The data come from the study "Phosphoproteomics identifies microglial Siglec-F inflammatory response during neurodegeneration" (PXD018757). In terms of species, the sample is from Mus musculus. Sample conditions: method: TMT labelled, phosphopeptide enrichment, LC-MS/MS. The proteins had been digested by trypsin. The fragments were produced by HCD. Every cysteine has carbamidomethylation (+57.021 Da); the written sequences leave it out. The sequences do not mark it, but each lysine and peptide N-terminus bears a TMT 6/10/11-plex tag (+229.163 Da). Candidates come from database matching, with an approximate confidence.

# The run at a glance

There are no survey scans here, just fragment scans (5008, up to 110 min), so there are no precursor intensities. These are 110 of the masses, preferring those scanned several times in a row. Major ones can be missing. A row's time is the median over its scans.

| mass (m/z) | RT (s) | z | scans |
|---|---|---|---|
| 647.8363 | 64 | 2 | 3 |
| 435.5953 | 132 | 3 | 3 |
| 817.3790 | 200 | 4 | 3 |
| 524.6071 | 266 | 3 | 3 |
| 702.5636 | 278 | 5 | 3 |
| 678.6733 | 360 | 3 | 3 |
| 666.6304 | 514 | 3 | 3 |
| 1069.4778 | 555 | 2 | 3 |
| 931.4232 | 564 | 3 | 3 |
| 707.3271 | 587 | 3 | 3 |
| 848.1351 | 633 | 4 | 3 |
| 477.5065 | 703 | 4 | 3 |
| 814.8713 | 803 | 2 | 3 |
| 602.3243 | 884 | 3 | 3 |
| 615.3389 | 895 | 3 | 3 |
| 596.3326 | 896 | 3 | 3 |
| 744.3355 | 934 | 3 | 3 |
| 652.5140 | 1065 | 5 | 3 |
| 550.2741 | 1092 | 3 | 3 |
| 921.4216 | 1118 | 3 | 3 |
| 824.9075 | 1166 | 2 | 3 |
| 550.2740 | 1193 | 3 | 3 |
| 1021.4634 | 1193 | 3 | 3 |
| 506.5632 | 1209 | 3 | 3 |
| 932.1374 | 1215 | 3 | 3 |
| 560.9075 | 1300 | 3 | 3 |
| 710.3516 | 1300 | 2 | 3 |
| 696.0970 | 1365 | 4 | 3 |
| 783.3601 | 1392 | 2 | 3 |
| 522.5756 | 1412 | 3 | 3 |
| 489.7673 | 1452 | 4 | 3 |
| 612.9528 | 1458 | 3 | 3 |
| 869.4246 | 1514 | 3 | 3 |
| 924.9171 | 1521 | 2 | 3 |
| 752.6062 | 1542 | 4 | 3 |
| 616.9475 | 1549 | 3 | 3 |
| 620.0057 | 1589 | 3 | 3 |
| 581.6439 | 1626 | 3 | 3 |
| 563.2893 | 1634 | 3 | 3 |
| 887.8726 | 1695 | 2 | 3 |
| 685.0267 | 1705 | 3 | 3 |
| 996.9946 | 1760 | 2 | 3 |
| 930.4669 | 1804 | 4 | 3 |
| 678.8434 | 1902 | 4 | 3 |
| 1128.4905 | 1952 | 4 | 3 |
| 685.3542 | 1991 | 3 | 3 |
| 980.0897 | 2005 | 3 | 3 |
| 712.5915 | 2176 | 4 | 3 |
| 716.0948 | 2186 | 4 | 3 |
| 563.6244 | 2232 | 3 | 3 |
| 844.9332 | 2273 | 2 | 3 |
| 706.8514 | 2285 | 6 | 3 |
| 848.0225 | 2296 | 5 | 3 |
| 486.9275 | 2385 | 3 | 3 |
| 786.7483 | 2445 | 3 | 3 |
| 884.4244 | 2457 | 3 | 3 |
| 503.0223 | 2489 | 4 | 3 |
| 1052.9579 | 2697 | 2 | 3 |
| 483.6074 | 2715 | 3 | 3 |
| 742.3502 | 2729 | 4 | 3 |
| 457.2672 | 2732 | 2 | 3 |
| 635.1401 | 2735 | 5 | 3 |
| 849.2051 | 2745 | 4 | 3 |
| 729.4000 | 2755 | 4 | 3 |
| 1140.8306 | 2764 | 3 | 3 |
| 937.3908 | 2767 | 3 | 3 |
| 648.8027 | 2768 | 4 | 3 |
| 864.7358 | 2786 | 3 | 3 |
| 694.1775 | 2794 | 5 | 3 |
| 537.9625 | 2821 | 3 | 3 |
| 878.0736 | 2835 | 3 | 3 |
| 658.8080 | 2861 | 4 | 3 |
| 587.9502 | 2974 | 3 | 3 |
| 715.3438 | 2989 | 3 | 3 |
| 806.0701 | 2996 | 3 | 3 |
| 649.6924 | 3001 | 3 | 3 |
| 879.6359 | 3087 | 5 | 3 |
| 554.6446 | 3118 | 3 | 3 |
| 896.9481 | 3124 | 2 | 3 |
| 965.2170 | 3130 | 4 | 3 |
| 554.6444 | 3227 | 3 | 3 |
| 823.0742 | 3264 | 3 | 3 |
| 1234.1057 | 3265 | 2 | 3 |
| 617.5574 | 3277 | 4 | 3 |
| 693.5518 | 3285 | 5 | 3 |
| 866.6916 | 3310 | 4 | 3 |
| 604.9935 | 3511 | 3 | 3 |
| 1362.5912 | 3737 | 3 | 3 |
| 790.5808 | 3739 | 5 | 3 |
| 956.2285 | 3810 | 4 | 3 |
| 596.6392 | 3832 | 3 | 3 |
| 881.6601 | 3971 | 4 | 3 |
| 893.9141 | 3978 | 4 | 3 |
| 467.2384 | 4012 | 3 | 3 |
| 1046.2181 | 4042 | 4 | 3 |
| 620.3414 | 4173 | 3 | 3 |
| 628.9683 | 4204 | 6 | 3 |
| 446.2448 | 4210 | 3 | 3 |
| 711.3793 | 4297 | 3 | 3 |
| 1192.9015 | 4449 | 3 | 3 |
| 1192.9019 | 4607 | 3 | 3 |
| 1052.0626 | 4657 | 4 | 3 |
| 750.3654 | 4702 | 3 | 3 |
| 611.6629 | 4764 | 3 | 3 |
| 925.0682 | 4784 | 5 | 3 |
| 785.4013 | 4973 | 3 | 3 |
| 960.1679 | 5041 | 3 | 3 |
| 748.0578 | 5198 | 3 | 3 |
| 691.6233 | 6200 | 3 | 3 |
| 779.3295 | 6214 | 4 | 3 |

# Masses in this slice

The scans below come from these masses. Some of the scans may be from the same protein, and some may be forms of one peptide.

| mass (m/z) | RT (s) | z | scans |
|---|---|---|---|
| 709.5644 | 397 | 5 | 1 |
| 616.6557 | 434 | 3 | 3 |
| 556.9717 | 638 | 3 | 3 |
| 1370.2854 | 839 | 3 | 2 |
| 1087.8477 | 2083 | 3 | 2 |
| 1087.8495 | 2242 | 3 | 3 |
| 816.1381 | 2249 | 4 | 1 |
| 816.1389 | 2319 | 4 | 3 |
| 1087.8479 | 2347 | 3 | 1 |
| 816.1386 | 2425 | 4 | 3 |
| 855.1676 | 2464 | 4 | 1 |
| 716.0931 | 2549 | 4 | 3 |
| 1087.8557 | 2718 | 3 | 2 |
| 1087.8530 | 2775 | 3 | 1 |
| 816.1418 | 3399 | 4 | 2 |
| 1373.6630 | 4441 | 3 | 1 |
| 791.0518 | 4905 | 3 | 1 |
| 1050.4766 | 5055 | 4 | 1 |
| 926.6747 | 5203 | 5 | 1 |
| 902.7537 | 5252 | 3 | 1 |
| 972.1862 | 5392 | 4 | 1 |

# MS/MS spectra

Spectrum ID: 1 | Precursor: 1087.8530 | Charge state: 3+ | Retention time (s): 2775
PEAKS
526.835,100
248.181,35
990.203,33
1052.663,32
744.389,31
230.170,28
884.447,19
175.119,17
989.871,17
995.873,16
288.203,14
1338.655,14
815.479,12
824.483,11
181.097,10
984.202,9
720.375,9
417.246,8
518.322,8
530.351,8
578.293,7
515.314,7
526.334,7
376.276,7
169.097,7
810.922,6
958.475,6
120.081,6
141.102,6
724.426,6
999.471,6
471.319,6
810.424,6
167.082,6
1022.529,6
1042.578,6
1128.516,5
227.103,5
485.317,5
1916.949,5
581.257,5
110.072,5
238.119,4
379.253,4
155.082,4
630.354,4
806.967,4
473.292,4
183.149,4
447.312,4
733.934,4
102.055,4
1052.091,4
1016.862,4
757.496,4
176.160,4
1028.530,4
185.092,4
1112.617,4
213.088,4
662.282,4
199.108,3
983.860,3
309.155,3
Peak labels:
526.835 b5-H3PO4(2+)
1052.663 b5-H3PO4
744.389 y6
230.170 whole tag
884.447 y8-H3PO4
175.119 y1
288.203 y2
1338.655 y12-H3PO4
181.097 int PT-H2O
417.246 y3
515.314 b2
724.426 b9-H3PO4(2+)
999.471 y9-H3PO4
167.082 int PS-H2O
1128.516 y10-H3PO4
485.317 b4(2+)
102.055 imm. E
185.092 int PS
199.108 int PT
What it could be:
1. ERPKT(ph)PPSNLS(ph)PIEDAS(ph)PTEELR (95%)
From: Protein piccolo (Pclo, Q9QYX7)

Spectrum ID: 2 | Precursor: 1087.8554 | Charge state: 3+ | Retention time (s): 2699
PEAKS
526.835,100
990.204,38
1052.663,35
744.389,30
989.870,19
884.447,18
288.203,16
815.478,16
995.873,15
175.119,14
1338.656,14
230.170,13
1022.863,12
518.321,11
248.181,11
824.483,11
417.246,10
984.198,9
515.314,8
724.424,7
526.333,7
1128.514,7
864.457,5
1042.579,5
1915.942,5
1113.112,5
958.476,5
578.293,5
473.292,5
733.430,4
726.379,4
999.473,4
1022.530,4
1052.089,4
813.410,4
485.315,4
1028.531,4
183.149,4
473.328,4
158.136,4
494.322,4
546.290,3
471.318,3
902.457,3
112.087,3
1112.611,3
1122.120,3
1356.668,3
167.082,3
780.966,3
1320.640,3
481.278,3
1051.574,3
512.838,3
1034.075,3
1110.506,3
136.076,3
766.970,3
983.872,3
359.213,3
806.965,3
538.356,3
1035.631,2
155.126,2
Peak labels: no assignments
What it could be: no peptide assigned

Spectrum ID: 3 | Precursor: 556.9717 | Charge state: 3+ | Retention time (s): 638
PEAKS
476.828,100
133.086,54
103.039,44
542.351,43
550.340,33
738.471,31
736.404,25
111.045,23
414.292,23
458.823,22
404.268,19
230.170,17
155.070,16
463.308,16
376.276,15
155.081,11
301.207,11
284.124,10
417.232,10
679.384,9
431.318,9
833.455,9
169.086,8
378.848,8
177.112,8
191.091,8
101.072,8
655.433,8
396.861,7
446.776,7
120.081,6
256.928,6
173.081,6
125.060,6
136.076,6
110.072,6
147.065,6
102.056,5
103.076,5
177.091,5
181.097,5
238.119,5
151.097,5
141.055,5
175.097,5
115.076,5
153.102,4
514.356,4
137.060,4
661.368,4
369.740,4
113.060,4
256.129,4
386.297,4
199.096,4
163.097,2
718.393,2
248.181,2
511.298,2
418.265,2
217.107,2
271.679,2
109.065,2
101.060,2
Peak labels:
542.351 b3
550.340 y3
738.471 b5-H3PO4
736.404 y5
414.292 b2
230.170 whole tag
463.308 y2
376.276 y1
301.207 b1
284.124 int PGE
417.232 y6(2+)
679.384 y4
833.455 y6
101.072 imm. Q
655.433 b4
102.056 imm. E
514.356 a3
661.368 y4-H2O
386.297 a2
718.393 y5-H2O
What it could be:
1. AIQLT(ph)PGESSK (99%)
From: Mitogen-activated protein kinase kinase kinase 9 (Map3k9, Q3U1V8)

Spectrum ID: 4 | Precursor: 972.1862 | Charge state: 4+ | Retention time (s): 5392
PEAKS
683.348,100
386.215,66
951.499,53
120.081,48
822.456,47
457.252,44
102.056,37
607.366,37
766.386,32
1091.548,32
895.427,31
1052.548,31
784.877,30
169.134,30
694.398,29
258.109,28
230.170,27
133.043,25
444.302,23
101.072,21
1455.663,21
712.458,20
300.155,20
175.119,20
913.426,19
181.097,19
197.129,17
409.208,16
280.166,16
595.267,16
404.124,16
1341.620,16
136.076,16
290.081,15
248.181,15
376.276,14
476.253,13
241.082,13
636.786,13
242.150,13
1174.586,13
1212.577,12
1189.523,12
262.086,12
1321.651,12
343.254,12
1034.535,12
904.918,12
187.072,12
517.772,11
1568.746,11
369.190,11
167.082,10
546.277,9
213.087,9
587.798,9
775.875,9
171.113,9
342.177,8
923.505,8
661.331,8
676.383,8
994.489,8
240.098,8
Peak labels:
683.348 y6
386.215 y3
951.499 b6
120.081 imm. F
822.456 b5
457.252 y4
102.056 imm. E
607.366 b3
766.386 y7-H3PO4
1091.548 y10-H3PO4
895.427 y8-H3PO4
1052.548 b7
169.134 int PV-CO
694.398 b4
258.109 int QE
230.170 whole tag
133.043 imm. C(cam)
444.302 b2
101.072 imm. Q
1455.663 b10
300.155 int LGE
175.119 y1
197.129 int PV
595.267 y10(2+)
404.124 int CEN
1341.620 b9
136.076 imm. Y
290.081 int CE
636.786 y11-H3PO4(2+)
242.150 int LQ
1212.577 b8
1189.523 y10
262.086 int TC
343.254 b1
1034.535 b7-H2O
187.072 int GE
1568.746 b11
369.190 y3-NH3
546.277 y10-H3PO4(2+)
171.113 int LG
342.177 y6(2+)
923.505 a6
676.383 b4-H2O
994.489 y9-H3PO4
240.098 int QE-H2O
What it could be:
1. LTYSQETCENLQEMLGELFT(ph)PVET(ph)PEAPNR (99%)
From: Syntaxin-binding protein 5 (Stxbp5, Q8K400)

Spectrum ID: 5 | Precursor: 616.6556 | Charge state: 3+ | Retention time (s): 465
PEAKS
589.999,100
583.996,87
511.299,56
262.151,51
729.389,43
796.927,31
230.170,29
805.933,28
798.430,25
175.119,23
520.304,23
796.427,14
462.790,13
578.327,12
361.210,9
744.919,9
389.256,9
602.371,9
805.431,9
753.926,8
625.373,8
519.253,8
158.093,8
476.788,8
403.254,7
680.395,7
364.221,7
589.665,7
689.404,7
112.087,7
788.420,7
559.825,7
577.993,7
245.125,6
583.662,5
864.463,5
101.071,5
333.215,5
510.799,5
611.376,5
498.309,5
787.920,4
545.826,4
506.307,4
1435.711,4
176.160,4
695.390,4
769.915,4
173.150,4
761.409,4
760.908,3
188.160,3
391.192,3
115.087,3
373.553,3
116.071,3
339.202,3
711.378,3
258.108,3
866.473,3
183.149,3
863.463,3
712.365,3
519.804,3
Peak labels:
583.996 parent-H3PO4(3+)
511.299 b5-H3PO4(2+)
262.151 y2
729.389 y6
230.170 whole tag
175.119 y1
361.210 b1
744.919 b9-H3PO4(2+)
519.253 y4
158.093 y1-NH3
476.788 b4(2+)
403.254 b3(2+)
680.395 b8-H3PO4(2+)
112.087 imm. R-NH3
559.825 b6-H3PO4(2+)
245.125 y2-NH3
101.071 imm. Q
333.215 a1
695.390 y10-H3PO4(2+)
391.192 y3
339.202 int PIQ
711.378 y6-H2O
258.108 int QE
712.365 y6-NH3
What it could be:
1. MSKFS(ph)PIQESR (99%)
From: Protein piccolo (Pclo, Q9QYX7)

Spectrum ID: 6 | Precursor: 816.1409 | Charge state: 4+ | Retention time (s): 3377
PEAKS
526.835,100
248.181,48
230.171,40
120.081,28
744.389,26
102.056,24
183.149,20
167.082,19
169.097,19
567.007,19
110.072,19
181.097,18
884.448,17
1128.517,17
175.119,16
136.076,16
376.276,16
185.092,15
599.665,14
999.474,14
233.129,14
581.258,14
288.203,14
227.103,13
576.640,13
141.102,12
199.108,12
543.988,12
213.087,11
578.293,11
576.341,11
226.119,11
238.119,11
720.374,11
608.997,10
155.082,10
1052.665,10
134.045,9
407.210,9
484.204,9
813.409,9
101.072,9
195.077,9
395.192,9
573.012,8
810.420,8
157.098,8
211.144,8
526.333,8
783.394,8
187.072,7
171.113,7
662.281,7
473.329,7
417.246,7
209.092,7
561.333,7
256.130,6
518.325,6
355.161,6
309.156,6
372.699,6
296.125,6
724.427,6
Same neutral mass as scan 1, in a different charge state, but 10 min later. The peaks in common include that scan's y1, y2, y3 and y6.
Peak labels:
526.835 b5-H3PO4(2+)
230.171 whole tag
744.389 y6
102.056 imm. E
884.448 y8-H3PO4
1128.517 y10-H3PO4
175.119 y1
999.474 y9-H3PO4
288.203 y2
1052.665 b5-H3PO4
407.210 y7-H3PO4(2+)
813.409 y7-H3PO4
417.246 y3
372.699 y6(2+)
724.427 b9-H3PO4(2+)
What it could be:
1. ERPKT(ph)PPSNLS(ph)PIEDAS(ph)PTEELR (90%)
From: Protein piccolo (Pclo, Q9QYX7)

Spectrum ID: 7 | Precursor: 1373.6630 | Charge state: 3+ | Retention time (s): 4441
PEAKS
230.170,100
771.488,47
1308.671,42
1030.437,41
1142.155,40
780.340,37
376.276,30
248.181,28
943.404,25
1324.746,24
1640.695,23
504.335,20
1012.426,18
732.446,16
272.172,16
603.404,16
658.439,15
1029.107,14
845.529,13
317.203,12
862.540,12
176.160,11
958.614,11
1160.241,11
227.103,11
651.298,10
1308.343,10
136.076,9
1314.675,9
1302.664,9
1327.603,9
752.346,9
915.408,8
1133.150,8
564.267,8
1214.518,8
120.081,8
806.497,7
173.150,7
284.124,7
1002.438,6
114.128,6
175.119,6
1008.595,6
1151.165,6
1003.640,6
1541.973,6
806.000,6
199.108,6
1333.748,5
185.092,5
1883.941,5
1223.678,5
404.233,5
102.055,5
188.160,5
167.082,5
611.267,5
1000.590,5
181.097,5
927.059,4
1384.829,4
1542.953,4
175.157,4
Peak labels:
230.170 whole tag
771.488 y9(2+)
1030.437 b7
1142.155 y16-H3PO4(2+)
780.340 b5
376.276 y1
943.404 b6
1640.695 b13-H3PO4
504.335 y2
1012.426 b7-H2O
732.446 y4
603.404 y3
658.439 y7(2+)
1029.107 y14-H3PO4(2+)
845.529 y5
317.203 b1
862.540 y11-H3PO4(2+)
958.614 y6
227.103 int PE
651.298 b4
136.076 imm. Y
1327.603 b10
752.346 a5
915.408 a6
564.267 b3
1214.518 b9
120.081 imm. F
806.497 y10-H3PO4(2+) M+1
284.124 int PEG
1002.438 a7
1541.973 y9
806.000 y10-H3PO4(2+)
199.108 int PE-CO
185.092 int SP
404.233 b2
102.055 imm. E
167.082 int SP-H2O
1000.590 y13-H3PO4(2+)
927.059 y12-H3PO4(2+)
What it could be:
1. SSCSEYSPSIES(ph)DPEGFEIS(ph)PEKIIEVQK (98%)
From: Protein piccolo (Pclo, Q9QYX7)

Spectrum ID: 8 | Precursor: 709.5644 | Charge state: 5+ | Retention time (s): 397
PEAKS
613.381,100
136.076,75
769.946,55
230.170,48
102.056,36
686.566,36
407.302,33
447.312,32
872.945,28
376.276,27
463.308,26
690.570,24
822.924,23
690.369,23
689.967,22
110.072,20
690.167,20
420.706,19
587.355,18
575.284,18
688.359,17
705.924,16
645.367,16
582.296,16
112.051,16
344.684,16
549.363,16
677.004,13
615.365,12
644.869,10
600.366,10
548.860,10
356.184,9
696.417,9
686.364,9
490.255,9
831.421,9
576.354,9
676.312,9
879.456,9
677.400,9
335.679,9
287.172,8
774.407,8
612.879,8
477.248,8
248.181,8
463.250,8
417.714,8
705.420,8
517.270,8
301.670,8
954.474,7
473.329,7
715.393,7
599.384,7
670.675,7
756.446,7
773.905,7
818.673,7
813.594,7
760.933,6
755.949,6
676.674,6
Peak labels:
613.381 b7(2+)
136.076 imm. Y
769.946 b10(2+)
230.170 whole tag
102.056 imm. E
407.302 b3(2+)
447.312 b4-NH3(2+)
872.945 y11-H3PO4(2+)
376.276 y1
463.308 y2
690.570 parent-H3PO4(5+) M+3
690.369 parent-H3PO4(5+) M+2
689.967 parent-H3PO4(5+)
110.072 imm. H
690.167 parent-H3PO4(5+) M+1
587.355 y6(2+)
644.869 y7(2+)
600.366 y3
548.860 b6(2+)
696.417 b9-H2O(2+)
831.421 y10(2+)
774.407 y9(2+) M+1
705.420 b9(2+)
954.474 y12-H3PO4(2+)
715.393 y4
773.905 y9(2+)
813.594 b3
760.933 b10-H2O(2+)
What it could be:
1. LLKPGEEPSEYT(ph)DEEDTKDHSK (65%)
2. LLKPGEEPSEY(ph)TDEEDTKDHSK (30%)
Localization is not certain.
From: Membrane-associated progesterone receptor component 2 (Pgrmc2, Q80UU9)

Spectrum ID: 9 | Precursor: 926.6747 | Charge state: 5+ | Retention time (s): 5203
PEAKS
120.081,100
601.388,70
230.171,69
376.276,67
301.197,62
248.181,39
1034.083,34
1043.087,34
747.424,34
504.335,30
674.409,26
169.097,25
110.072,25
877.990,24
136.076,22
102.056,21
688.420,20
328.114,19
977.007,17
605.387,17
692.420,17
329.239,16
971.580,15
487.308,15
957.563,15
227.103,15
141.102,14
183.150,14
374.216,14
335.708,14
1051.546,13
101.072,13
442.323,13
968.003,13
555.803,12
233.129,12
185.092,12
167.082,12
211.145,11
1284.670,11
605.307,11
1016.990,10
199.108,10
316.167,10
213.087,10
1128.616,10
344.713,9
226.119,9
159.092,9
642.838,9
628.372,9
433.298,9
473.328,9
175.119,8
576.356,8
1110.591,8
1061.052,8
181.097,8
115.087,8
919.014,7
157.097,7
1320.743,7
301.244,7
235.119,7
Peak labels:
120.081 imm. F
601.388 y3
230.171 whole tag
376.276 y1
301.197 y3(2+)
1034.083 y14-H3PO4(2+)
747.424 int PYEK
504.335 y2
674.409 b4-H2O
169.097 int PA
110.072 imm. H
136.076 imm. Y
102.056 imm. E
328.114 int PDD
977.007 b16-H3PO4(2+)
605.387 b3
692.420 b4
329.239 b1
971.580 b7-H3PO4
487.308 y2-NH3
957.563 int PYEKPL
227.103 int EP
141.102 int PA-CO
183.150 int PI-CO
335.708 y4-H3PO4(2+)
1051.546 b7-H2O
101.072 imm. Q
442.323 b2
555.803 y8-H3PO4(2+)
185.092 int SP
167.082 int SP-H2O
211.145 int PI
605.307 int PGHALE
1016.990 b16-H2O(2+)
199.108 int EP-CO
316.167 int PAF
213.087 int PD
226.119 int PQ
1110.591 y8-H3PO4
1061.052 b18-H3PO4(2+)
157.097 int SP-CO
1320.743 y10-H3PO4
301.244 a1
What it could be:
1. VLYSPIS(ph)PLS(ph)PGHALEPAFVPYEKPLPDDIS(ph)PQK (35%)
2. VLYS(ph)PIS(ph)PLS(ph)PGHALEPAFVPYEKPLPDDISPQK (20%)
3. VLYSPIS(ph)PLS(ph)PGHALEPAFVPY(ph)EKPLPDDISPQK (10%)
4. VLYS(ph)PISPLS(ph)PGHALEPAFVPYEKPLPDDIS(ph)PQK (5%)
Localization is not certain.
From: Protein piccolo (Pclo, Q9QYX7), if the peptide is right

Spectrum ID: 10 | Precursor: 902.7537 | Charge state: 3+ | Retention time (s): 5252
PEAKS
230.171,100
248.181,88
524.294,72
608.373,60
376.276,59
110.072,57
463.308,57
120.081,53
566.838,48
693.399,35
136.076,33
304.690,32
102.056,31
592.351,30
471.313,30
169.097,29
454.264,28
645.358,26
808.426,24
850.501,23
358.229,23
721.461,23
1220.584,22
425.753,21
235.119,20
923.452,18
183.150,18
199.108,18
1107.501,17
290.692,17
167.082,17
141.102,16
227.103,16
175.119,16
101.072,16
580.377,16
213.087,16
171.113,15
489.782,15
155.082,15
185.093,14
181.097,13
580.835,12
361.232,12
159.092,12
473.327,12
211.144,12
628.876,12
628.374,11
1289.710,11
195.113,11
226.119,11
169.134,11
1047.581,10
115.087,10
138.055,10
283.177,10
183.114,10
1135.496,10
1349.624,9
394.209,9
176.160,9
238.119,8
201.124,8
Peak labels:
230.171 whole tag
608.373 b3
110.072 imm. H
120.081 imm. F
136.076 imm. Y
304.690 b3(2+)
102.056 imm. E
358.229 b1
721.461 b4
175.119 y1
101.072 imm. Q
580.377 a3
361.232 b4(2+)
What it could be:
1. QHLLY(ph)QQEEERQAQFM(ox)M(ox)R (85%)
From: Protein piccolo (Pclo, Q9QYX7)

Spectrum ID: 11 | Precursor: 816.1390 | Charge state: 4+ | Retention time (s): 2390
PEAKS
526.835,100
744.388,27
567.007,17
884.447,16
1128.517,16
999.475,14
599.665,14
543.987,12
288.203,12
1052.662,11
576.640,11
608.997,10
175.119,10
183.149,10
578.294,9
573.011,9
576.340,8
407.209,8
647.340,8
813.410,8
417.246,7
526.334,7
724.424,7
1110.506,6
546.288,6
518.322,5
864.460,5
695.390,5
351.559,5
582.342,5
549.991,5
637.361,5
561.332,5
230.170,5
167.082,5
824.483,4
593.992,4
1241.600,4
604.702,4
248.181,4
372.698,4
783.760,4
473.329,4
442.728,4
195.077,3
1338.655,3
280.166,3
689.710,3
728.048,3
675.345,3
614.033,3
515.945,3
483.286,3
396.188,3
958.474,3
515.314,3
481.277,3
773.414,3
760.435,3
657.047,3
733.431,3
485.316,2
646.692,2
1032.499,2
Same precursor as scan 6, but 16 min earlier. Shared peaks include scan 6's y1, y2, y3, y6 and y6(2+).
Peak labels:
526.835 b5-H3PO4(2+)
744.388 y6
884.447 y8-H3PO4
1128.517 y10-H3PO4
999.475 y9-H3PO4
288.203 y2
1052.662 b5-H3PO4
175.119 y1
407.209 y7-H3PO4(2+)
647.340 y5
813.410 y7-H3PO4
417.246 y3
724.424 b9-H3PO4(2+)
546.288 y4
864.460 b11-H3PO4(2+)
230.170 whole tag
1241.600 y11-H3PO4
372.698 y6(2+)
442.728 y8-H3PO4(2+)
1338.655 y12-H3PO4
515.945 b9(3+)
396.188 int PPSN
515.314 b2
773.414 b9(2+)
485.316 b4(2+)
What it could be:
1. ERPKT(ph)PPSNLS(ph)PIEDAS(ph)PTEELR (98%)
From: Protein piccolo (Pclo, Q9QYX7)

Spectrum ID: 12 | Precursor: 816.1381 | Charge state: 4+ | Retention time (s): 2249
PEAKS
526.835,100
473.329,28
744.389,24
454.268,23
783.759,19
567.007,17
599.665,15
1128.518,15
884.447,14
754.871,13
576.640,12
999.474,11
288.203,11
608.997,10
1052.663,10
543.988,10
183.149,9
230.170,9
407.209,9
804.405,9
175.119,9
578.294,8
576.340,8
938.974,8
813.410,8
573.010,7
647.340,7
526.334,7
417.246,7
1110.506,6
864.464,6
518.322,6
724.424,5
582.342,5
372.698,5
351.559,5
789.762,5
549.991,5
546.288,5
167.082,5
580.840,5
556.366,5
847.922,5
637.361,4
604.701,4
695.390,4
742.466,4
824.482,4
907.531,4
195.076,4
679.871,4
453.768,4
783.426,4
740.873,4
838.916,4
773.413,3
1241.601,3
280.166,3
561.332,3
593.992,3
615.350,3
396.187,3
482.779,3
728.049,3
The same precursor as scan 11, but 2 min earlier. Recurring here: that scan's b9(2+), y1, y2, y3, y4, y5, y6 and y6(2+).
Peak labels:
526.835 b5-H3PO4(2+)
744.389 y6
1128.518 y10-H3PO4
884.447 y8-H3PO4
999.474 y9-H3PO4
288.203 y2
1052.663 b5-H3PO4
230.170 whole tag
407.209 y7-H3PO4(2+)
175.119 y1
813.410 y7-H3PO4
647.340 y5
417.246 y3
864.464 b11-H3PO4(2+)
724.424 b9-H3PO4(2+)
372.698 y6(2+)
546.288 y4
773.413 b9(2+)
1241.601 y11-H3PO4
615.350 b6-H2O(2+)
396.187 int PPSN
What it could be:
1. ERPKT(ph)PPSNLS(ph)PIEDAS(ph)PTEELR (98%)
From: Protein piccolo (Pclo, Q9QYX7)

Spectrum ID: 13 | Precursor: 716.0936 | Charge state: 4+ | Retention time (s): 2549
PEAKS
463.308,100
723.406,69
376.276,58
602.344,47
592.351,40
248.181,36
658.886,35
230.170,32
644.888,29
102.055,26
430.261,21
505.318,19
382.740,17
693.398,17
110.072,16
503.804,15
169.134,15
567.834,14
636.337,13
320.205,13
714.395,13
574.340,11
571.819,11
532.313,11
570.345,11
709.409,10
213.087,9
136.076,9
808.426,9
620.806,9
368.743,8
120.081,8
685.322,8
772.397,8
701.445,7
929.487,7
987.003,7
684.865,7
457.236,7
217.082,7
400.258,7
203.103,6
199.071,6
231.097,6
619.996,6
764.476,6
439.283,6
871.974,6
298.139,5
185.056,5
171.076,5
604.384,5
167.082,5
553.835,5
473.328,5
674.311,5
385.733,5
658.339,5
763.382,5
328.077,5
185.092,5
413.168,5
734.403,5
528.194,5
Peak labels:
463.308 y2
723.406 b11-H3PO4(2+)
376.276 y1
602.344 b9-H3PO4(2+)
592.351 y3
658.886 b10-H3PO4(2+)
230.170 whole tag
102.055 imm. E
382.740 b4(2+)
693.398 y4
110.072 imm. H
503.804 b6(2+)
567.834 b8(2+)
574.340 y3-H2O
532.313 b7(2+)
213.087 int TE-H2O
808.426 y5
772.397 b11(2+)
217.082 int DT
203.103 int TE-CO
199.071 int DT-H2O
231.097 int TE
764.476 b4
439.283 b5(2+)
What it could be:
1. RQLHIEGAS(ph)LELS(ph)DDDTESK (99%)
From: Myosin-10 (Myh10, Q61879)

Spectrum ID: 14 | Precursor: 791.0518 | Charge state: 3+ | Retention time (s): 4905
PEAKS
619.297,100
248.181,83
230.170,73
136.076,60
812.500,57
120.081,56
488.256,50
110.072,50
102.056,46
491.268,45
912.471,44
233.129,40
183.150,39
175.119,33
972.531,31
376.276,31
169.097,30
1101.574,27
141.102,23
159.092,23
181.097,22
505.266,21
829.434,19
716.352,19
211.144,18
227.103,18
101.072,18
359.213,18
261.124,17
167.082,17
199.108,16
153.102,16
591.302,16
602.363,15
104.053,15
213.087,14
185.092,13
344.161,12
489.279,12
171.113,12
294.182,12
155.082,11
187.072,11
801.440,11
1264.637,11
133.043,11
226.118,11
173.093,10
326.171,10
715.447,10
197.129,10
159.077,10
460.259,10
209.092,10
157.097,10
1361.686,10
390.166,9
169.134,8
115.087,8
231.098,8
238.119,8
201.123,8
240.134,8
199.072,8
Peak labels:
619.297 b3
230.170 whole tag
136.076 imm. Y
812.500 y7
488.256 b2
102.056 imm. E
912.471 b6-H3PO4
175.119 y1
972.531 y8
1101.574 y9
829.434 b5
716.352 b4
359.213 b1
591.302 a3
602.363 y5
104.053 imm. M
489.279 y4
801.440 a5
1264.637 y10
133.043 imm. C(cam)
715.447 y6
460.259 a2
1361.686 y11
390.166 int PYE
What it could be:
1. EEMPIT(ph)PYECPLLNSLR (99%)
From: BTB/POZ domain-containing protein KCTD7 (Kctd7, Q8BJK1)

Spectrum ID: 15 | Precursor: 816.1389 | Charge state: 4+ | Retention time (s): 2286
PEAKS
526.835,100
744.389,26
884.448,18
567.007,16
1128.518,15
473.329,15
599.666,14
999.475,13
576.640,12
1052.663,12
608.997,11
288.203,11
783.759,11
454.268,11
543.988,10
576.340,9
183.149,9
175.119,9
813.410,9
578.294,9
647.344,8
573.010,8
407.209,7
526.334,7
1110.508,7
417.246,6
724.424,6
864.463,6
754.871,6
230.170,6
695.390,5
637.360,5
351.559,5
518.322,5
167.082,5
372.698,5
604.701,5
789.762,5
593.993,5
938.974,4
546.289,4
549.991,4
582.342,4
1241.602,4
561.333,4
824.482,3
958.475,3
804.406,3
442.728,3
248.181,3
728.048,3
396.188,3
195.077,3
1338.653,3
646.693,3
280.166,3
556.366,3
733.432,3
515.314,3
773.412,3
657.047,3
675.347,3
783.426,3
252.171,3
The same precursor as scan 11, but 2 min earlier. Recurring here: that scan's b2, b9(2+), y1, y2, y3, y4, y6 and y6(2+).
Peak labels:
526.835 b5-H3PO4(2+)
744.389 y6
884.448 y8-H3PO4
1128.518 y10-H3PO4
999.475 y9-H3PO4
1052.663 b5-H3PO4
288.203 y2
175.119 y1
813.410 y7-H3PO4
407.209 y7-H3PO4(2+)
417.246 y3
724.424 b9-H3PO4(2+)
864.463 b11-H3PO4(2+)
230.170 whole tag
372.698 y6(2+)
546.289 y4
1241.602 y11-H3PO4
442.728 y8-H3PO4(2+)
396.188 int PPSN
1338.653 y12-H3PO4
515.314 b2
773.412 b9(2+)
What it could be:
1. ERPKT(ph)PPSNLS(ph)PIEDAS(ph)PTEELR (98%)
From: Protein piccolo (Pclo, Q9QYX7)

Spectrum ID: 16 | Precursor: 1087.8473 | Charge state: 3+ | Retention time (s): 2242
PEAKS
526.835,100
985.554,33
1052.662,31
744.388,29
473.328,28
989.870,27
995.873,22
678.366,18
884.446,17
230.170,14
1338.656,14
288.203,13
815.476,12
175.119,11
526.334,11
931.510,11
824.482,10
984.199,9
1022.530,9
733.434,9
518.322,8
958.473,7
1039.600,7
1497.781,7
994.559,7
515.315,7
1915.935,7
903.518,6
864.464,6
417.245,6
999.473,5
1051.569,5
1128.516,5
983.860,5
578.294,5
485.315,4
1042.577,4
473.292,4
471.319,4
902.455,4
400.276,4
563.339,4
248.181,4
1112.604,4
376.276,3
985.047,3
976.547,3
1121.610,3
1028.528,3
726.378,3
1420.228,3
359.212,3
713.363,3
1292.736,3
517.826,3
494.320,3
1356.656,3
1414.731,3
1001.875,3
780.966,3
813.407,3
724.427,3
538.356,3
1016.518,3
Peak labels: no assignments
What it could be: not identified

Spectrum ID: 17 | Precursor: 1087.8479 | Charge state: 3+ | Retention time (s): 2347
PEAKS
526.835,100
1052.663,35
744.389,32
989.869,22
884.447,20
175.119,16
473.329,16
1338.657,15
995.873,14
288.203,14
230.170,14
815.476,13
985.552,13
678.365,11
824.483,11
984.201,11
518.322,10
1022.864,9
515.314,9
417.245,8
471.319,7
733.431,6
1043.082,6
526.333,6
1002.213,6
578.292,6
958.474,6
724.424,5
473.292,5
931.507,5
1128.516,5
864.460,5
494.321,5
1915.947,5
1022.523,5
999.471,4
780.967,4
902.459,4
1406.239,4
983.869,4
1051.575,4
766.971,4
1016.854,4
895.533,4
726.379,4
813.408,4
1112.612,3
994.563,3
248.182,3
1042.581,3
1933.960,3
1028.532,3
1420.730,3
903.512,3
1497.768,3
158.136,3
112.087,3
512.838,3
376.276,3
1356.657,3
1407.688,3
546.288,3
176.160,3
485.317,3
Same neutral mass as scan 12, in a different charge state, but 2 min later. Recurring here: scan 12's y1, y2, y3, y4 and y6.
Peak labels:
526.835 b5-H3PO4(2+)
1052.663 b5-H3PO4
744.389 y6
884.447 y8-H3PO4
175.119 y1
1338.657 y12-H3PO4
288.203 y2
230.170 whole tag
515.314 b2
417.245 y3
724.424 b9-H3PO4(2+)
1128.516 y10-H3PO4
864.460 b11-H3PO4(2+)
999.471 y9-H3PO4
780.967 b10-H3PO4(2+)
726.379 y6-H2O
813.408 y7-H3PO4
112.087 imm. R-NH3
546.288 y4
485.317 b4(2+)
What it could be:
1. ERPKT(ph)PPSNLS(ph)PIEDAS(ph)PTEELR (98%)
From: Protein piccolo (Pclo, Q9QYX7)

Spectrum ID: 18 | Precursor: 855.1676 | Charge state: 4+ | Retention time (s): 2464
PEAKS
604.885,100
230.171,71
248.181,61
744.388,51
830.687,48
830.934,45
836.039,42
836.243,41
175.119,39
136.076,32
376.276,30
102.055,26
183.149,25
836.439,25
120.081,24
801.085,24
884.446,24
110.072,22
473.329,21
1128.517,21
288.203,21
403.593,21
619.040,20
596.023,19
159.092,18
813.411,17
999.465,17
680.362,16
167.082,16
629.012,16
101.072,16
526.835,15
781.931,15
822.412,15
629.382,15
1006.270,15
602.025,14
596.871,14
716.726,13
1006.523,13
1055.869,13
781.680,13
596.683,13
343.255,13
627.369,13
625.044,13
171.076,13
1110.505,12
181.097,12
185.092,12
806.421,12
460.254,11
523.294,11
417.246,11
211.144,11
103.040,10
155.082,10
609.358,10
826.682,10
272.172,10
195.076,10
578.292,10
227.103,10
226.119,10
Against scan 1, this peptide measures about 156.10 Da heavier. Recurring here: that scan's y1, y2, y3 and y6.
Peak labels:
604.885 b6-H3PO4(2+)
230.171 whole tag
744.388 y6
175.119 y1
102.055 imm. E
884.446 y8-H3PO4
1128.517 y10-H3PO4
288.203 y2
813.411 y7-H3PO4
999.465 y9-H3PO4
417.246 y3
What it could be:
1. RERPKT(ph)PPSNLS(ph)PIEDAS(ph)PTEELR (65%)
2. RERPKT(ph)PPS(ph)NLSPIEDAS(ph)PTEELR (15%)
Localization is not certain.
From: Protein piccolo (Pclo, Q9QYX7)

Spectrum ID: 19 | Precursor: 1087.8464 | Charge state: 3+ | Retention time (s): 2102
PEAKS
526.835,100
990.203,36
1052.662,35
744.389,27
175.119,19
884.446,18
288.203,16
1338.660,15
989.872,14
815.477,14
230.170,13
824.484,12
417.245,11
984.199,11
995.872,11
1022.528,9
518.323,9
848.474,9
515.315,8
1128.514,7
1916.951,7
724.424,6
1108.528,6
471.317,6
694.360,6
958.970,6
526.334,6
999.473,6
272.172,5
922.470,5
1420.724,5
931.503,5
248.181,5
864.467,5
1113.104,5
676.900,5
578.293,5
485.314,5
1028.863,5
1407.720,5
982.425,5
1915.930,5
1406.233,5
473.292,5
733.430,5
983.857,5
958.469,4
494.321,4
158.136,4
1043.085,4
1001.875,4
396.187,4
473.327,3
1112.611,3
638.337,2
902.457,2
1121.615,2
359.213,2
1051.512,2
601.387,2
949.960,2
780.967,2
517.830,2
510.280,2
The same precursor as scan 17, but 4 min earlier. Shared peaks include scan 17's b2, b4(2+), y1, y2, y3 and y6.
Peak labels:
526.835 b5-H3PO4(2+)
1052.662 b5-H3PO4
744.389 y6
175.119 y1
884.446 y8-H3PO4
288.203 y2
1338.660 y12-H3PO4
230.170 whole tag
417.245 y3
515.315 b2
1128.514 y10-H3PO4
724.424 b9-H3PO4(2+)
999.473 y9-H3PO4
864.467 b11-H3PO4(2+)
485.314 b4(2+)
982.425 y8
396.187 int PPSN
359.213 b1
780.967 b10-H3PO4(2+)
What it could be:
1. ERPKT(ph)PPSNLS(ph)PIEDAS(ph)PTEELR (98%)
From: Protein piccolo (Pclo, Q9QYX7)

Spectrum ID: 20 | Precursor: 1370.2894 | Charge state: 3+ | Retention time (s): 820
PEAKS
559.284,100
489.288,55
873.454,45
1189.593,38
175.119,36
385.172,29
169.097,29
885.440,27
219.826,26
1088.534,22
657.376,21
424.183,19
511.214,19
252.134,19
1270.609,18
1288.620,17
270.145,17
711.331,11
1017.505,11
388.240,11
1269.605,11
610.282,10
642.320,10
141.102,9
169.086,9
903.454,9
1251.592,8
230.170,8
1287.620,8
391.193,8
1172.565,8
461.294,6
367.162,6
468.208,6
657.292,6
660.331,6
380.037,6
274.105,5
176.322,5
Peak labels: no assignments
What it could be: none found

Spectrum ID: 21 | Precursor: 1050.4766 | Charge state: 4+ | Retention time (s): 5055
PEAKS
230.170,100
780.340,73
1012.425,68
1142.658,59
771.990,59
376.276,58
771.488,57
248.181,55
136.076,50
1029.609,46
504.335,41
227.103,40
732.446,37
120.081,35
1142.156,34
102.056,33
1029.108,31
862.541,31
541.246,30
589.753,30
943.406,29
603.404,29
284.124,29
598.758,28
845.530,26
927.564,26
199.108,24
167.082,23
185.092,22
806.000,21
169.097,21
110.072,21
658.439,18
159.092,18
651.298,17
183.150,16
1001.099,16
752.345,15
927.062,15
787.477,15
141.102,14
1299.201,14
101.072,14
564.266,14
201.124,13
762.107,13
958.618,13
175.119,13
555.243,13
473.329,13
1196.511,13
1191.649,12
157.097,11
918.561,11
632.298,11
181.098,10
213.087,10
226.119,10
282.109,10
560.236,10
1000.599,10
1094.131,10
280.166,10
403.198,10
Compared with scan 7, the neutral mass is about 79.91 Da heavier. The peaks in common include that scan's y1, y2, y3, y4, y5, y6, y7(2+) and y9(2+).
Peak labels:
230.170 whole tag
780.340 b5
1012.425 b7-H3PO4
1142.658 y16-H3PO4(2+) M+1
771.990 y9(2+) M+1
376.276 y1
771.488 y9(2+)
136.076 imm. Y
1029.609 y14-H3PO4(2+) M+1
504.335 y2
227.103 int PE
732.446 y4
120.081 imm. F
1142.156 y16-H3PO4(2+)
102.056 imm. E
1029.108 y14-H3PO4(2+)
862.541 y11-H3PO4(2+)
943.406 b6
603.404 y3
284.124 int PEG
845.530 y5
927.564 y12-H3PO4(2+) M+1
199.108 int PE-CO
167.082 int PS-H2O
185.092 int PS
806.000 y10-H3PO4(2+)
658.439 y7(2+)
651.298 b4
1001.099 y13-H3PO4(2+) M+1
752.345 a5
927.062 y12-H3PO4(2+)
101.072 imm. Q
564.266 b3
201.124 int SI
958.618 y6
1196.511 b9-H3PO4
157.097 int PS-CO
213.087 int DP
560.236 int PEGFE
1000.599 y13-H3PO4(2+)
What it could be:
1. SSCSEYS(ph)PSIES(ph)DPEGFEIS(ph)PEKIIEVQK (95%)
From: Protein piccolo (Pclo, Q9QYX7)

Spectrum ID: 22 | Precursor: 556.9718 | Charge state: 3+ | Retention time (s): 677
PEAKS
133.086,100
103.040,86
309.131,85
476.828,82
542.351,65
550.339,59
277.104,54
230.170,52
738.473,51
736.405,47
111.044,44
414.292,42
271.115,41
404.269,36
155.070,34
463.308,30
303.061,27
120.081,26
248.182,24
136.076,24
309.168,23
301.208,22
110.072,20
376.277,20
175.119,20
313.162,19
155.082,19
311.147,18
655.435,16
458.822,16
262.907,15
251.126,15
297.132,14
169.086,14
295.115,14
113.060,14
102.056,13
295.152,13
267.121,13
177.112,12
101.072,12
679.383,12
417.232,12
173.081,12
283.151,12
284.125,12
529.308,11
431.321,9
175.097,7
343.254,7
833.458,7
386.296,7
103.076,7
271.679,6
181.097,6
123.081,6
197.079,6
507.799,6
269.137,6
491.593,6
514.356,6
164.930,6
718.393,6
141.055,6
Same precursor as scan 3. The peaks in common include scan 3's b4, y1, y2, y3, y4, y5, y6 and y6(2+).
Peak labels:
542.351 b3
550.339 y3
230.170 whole tag
738.473 b5-H3PO4
736.405 y5
414.292 b2
463.308 y2
301.208 b1
376.277 y1
655.435 b4
102.056 imm. E
101.072 imm. Q
679.383 y4
417.232 y6(2+)
284.125 int PGE
833.458 y6
386.296 a2
514.356 a3
718.393 y5-H2O
What it could be:
1. AIQLT(ph)PGESSK (99%)
From: Mitogen-activated protein kinase kinase kinase 9 (Map3k9, Q3U1V8)

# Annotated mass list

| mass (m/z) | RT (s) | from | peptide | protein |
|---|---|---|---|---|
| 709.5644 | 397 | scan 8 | LLKPGEEPSEYT(ph)DEEDTKDHSK (site uncertain) | Pgrmc2 |
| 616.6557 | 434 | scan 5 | MSKFS(ph)PIQESR | Pclo |
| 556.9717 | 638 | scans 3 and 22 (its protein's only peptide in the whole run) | AIQLT(ph)PGESSK | Map3k9 (rests on one peptide) |
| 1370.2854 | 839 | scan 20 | no label | - |
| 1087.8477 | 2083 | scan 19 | ERPKT(ph)PPSNLS(ph)PIEDAS(ph)PTEELR | Pclo |
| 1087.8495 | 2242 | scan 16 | no label | - |
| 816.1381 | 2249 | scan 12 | ERPKT(ph)PPSNLS(ph)PIEDAS(ph)PTEELR | Pclo |
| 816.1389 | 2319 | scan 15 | ERPKT(ph)PPSNLS(ph)PIEDAS(ph)PTEELR | Pclo |
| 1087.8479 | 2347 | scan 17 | ERPKT(ph)PPSNLS(ph)PIEDAS(ph)PTEELR | Pclo |
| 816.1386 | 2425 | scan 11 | ERPKT(ph)PPSNLS(ph)PIEDAS(ph)PTEELR | Pclo |
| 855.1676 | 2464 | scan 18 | RERPKT(ph)PPSNLS(ph)PIEDAS(ph)PTEELR (site uncertain) | Pclo |
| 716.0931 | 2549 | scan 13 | RQLHIEGAS(ph)LELS(ph)DDDTESK | Myh10 |
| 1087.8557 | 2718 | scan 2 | no label | - |
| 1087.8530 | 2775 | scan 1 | ERPKT(ph)PPSNLS(ph)PIEDAS(ph)PTEELR | Pclo |
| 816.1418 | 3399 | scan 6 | ERPKT(ph)PPSNLS(ph)PIEDAS(ph)PTEELR | Pclo |
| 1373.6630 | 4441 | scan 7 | SSCSEYSPSIES(ph)DPEGFEIS(ph)PEKIIEVQK | Pclo |
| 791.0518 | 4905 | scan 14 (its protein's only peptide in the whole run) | EEMPIT(ph)PYECPLLNSLR | Kctd7 (rests on one peptide) |
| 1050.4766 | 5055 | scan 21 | SSCSEYS(ph)PSIES(ph)DPEGFEIS(ph)PEKIIEVQK | Pclo |
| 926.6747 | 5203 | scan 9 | VLYSPIS(ph)PLS(ph)PGHALEPAFVPYEKPLPDDIS(ph)PQK (only a guess) | Pclo, if the peptide is right |
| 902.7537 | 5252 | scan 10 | QHLLY(ph)QQEEERQAQFM(ox)M(ox)R | Pclo |
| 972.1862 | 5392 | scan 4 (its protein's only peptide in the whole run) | LTYSQETCENLQEMLGELFT(ph)PVET(ph)PEAPNR | Stxbp5 (rests on one peptide) |

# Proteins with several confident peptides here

- Scans 1, 5, 6, 7, 10, 11, 12, 15, 17, 18, 19 and 21: 5 peptides of Protein piccolo (Pclo, Q9QYX7). These scans cover residues 1755-1778, 1789-1817, 3194-3211 and 4128-4138 of its 5068 residues. Scan 9 may belong here too.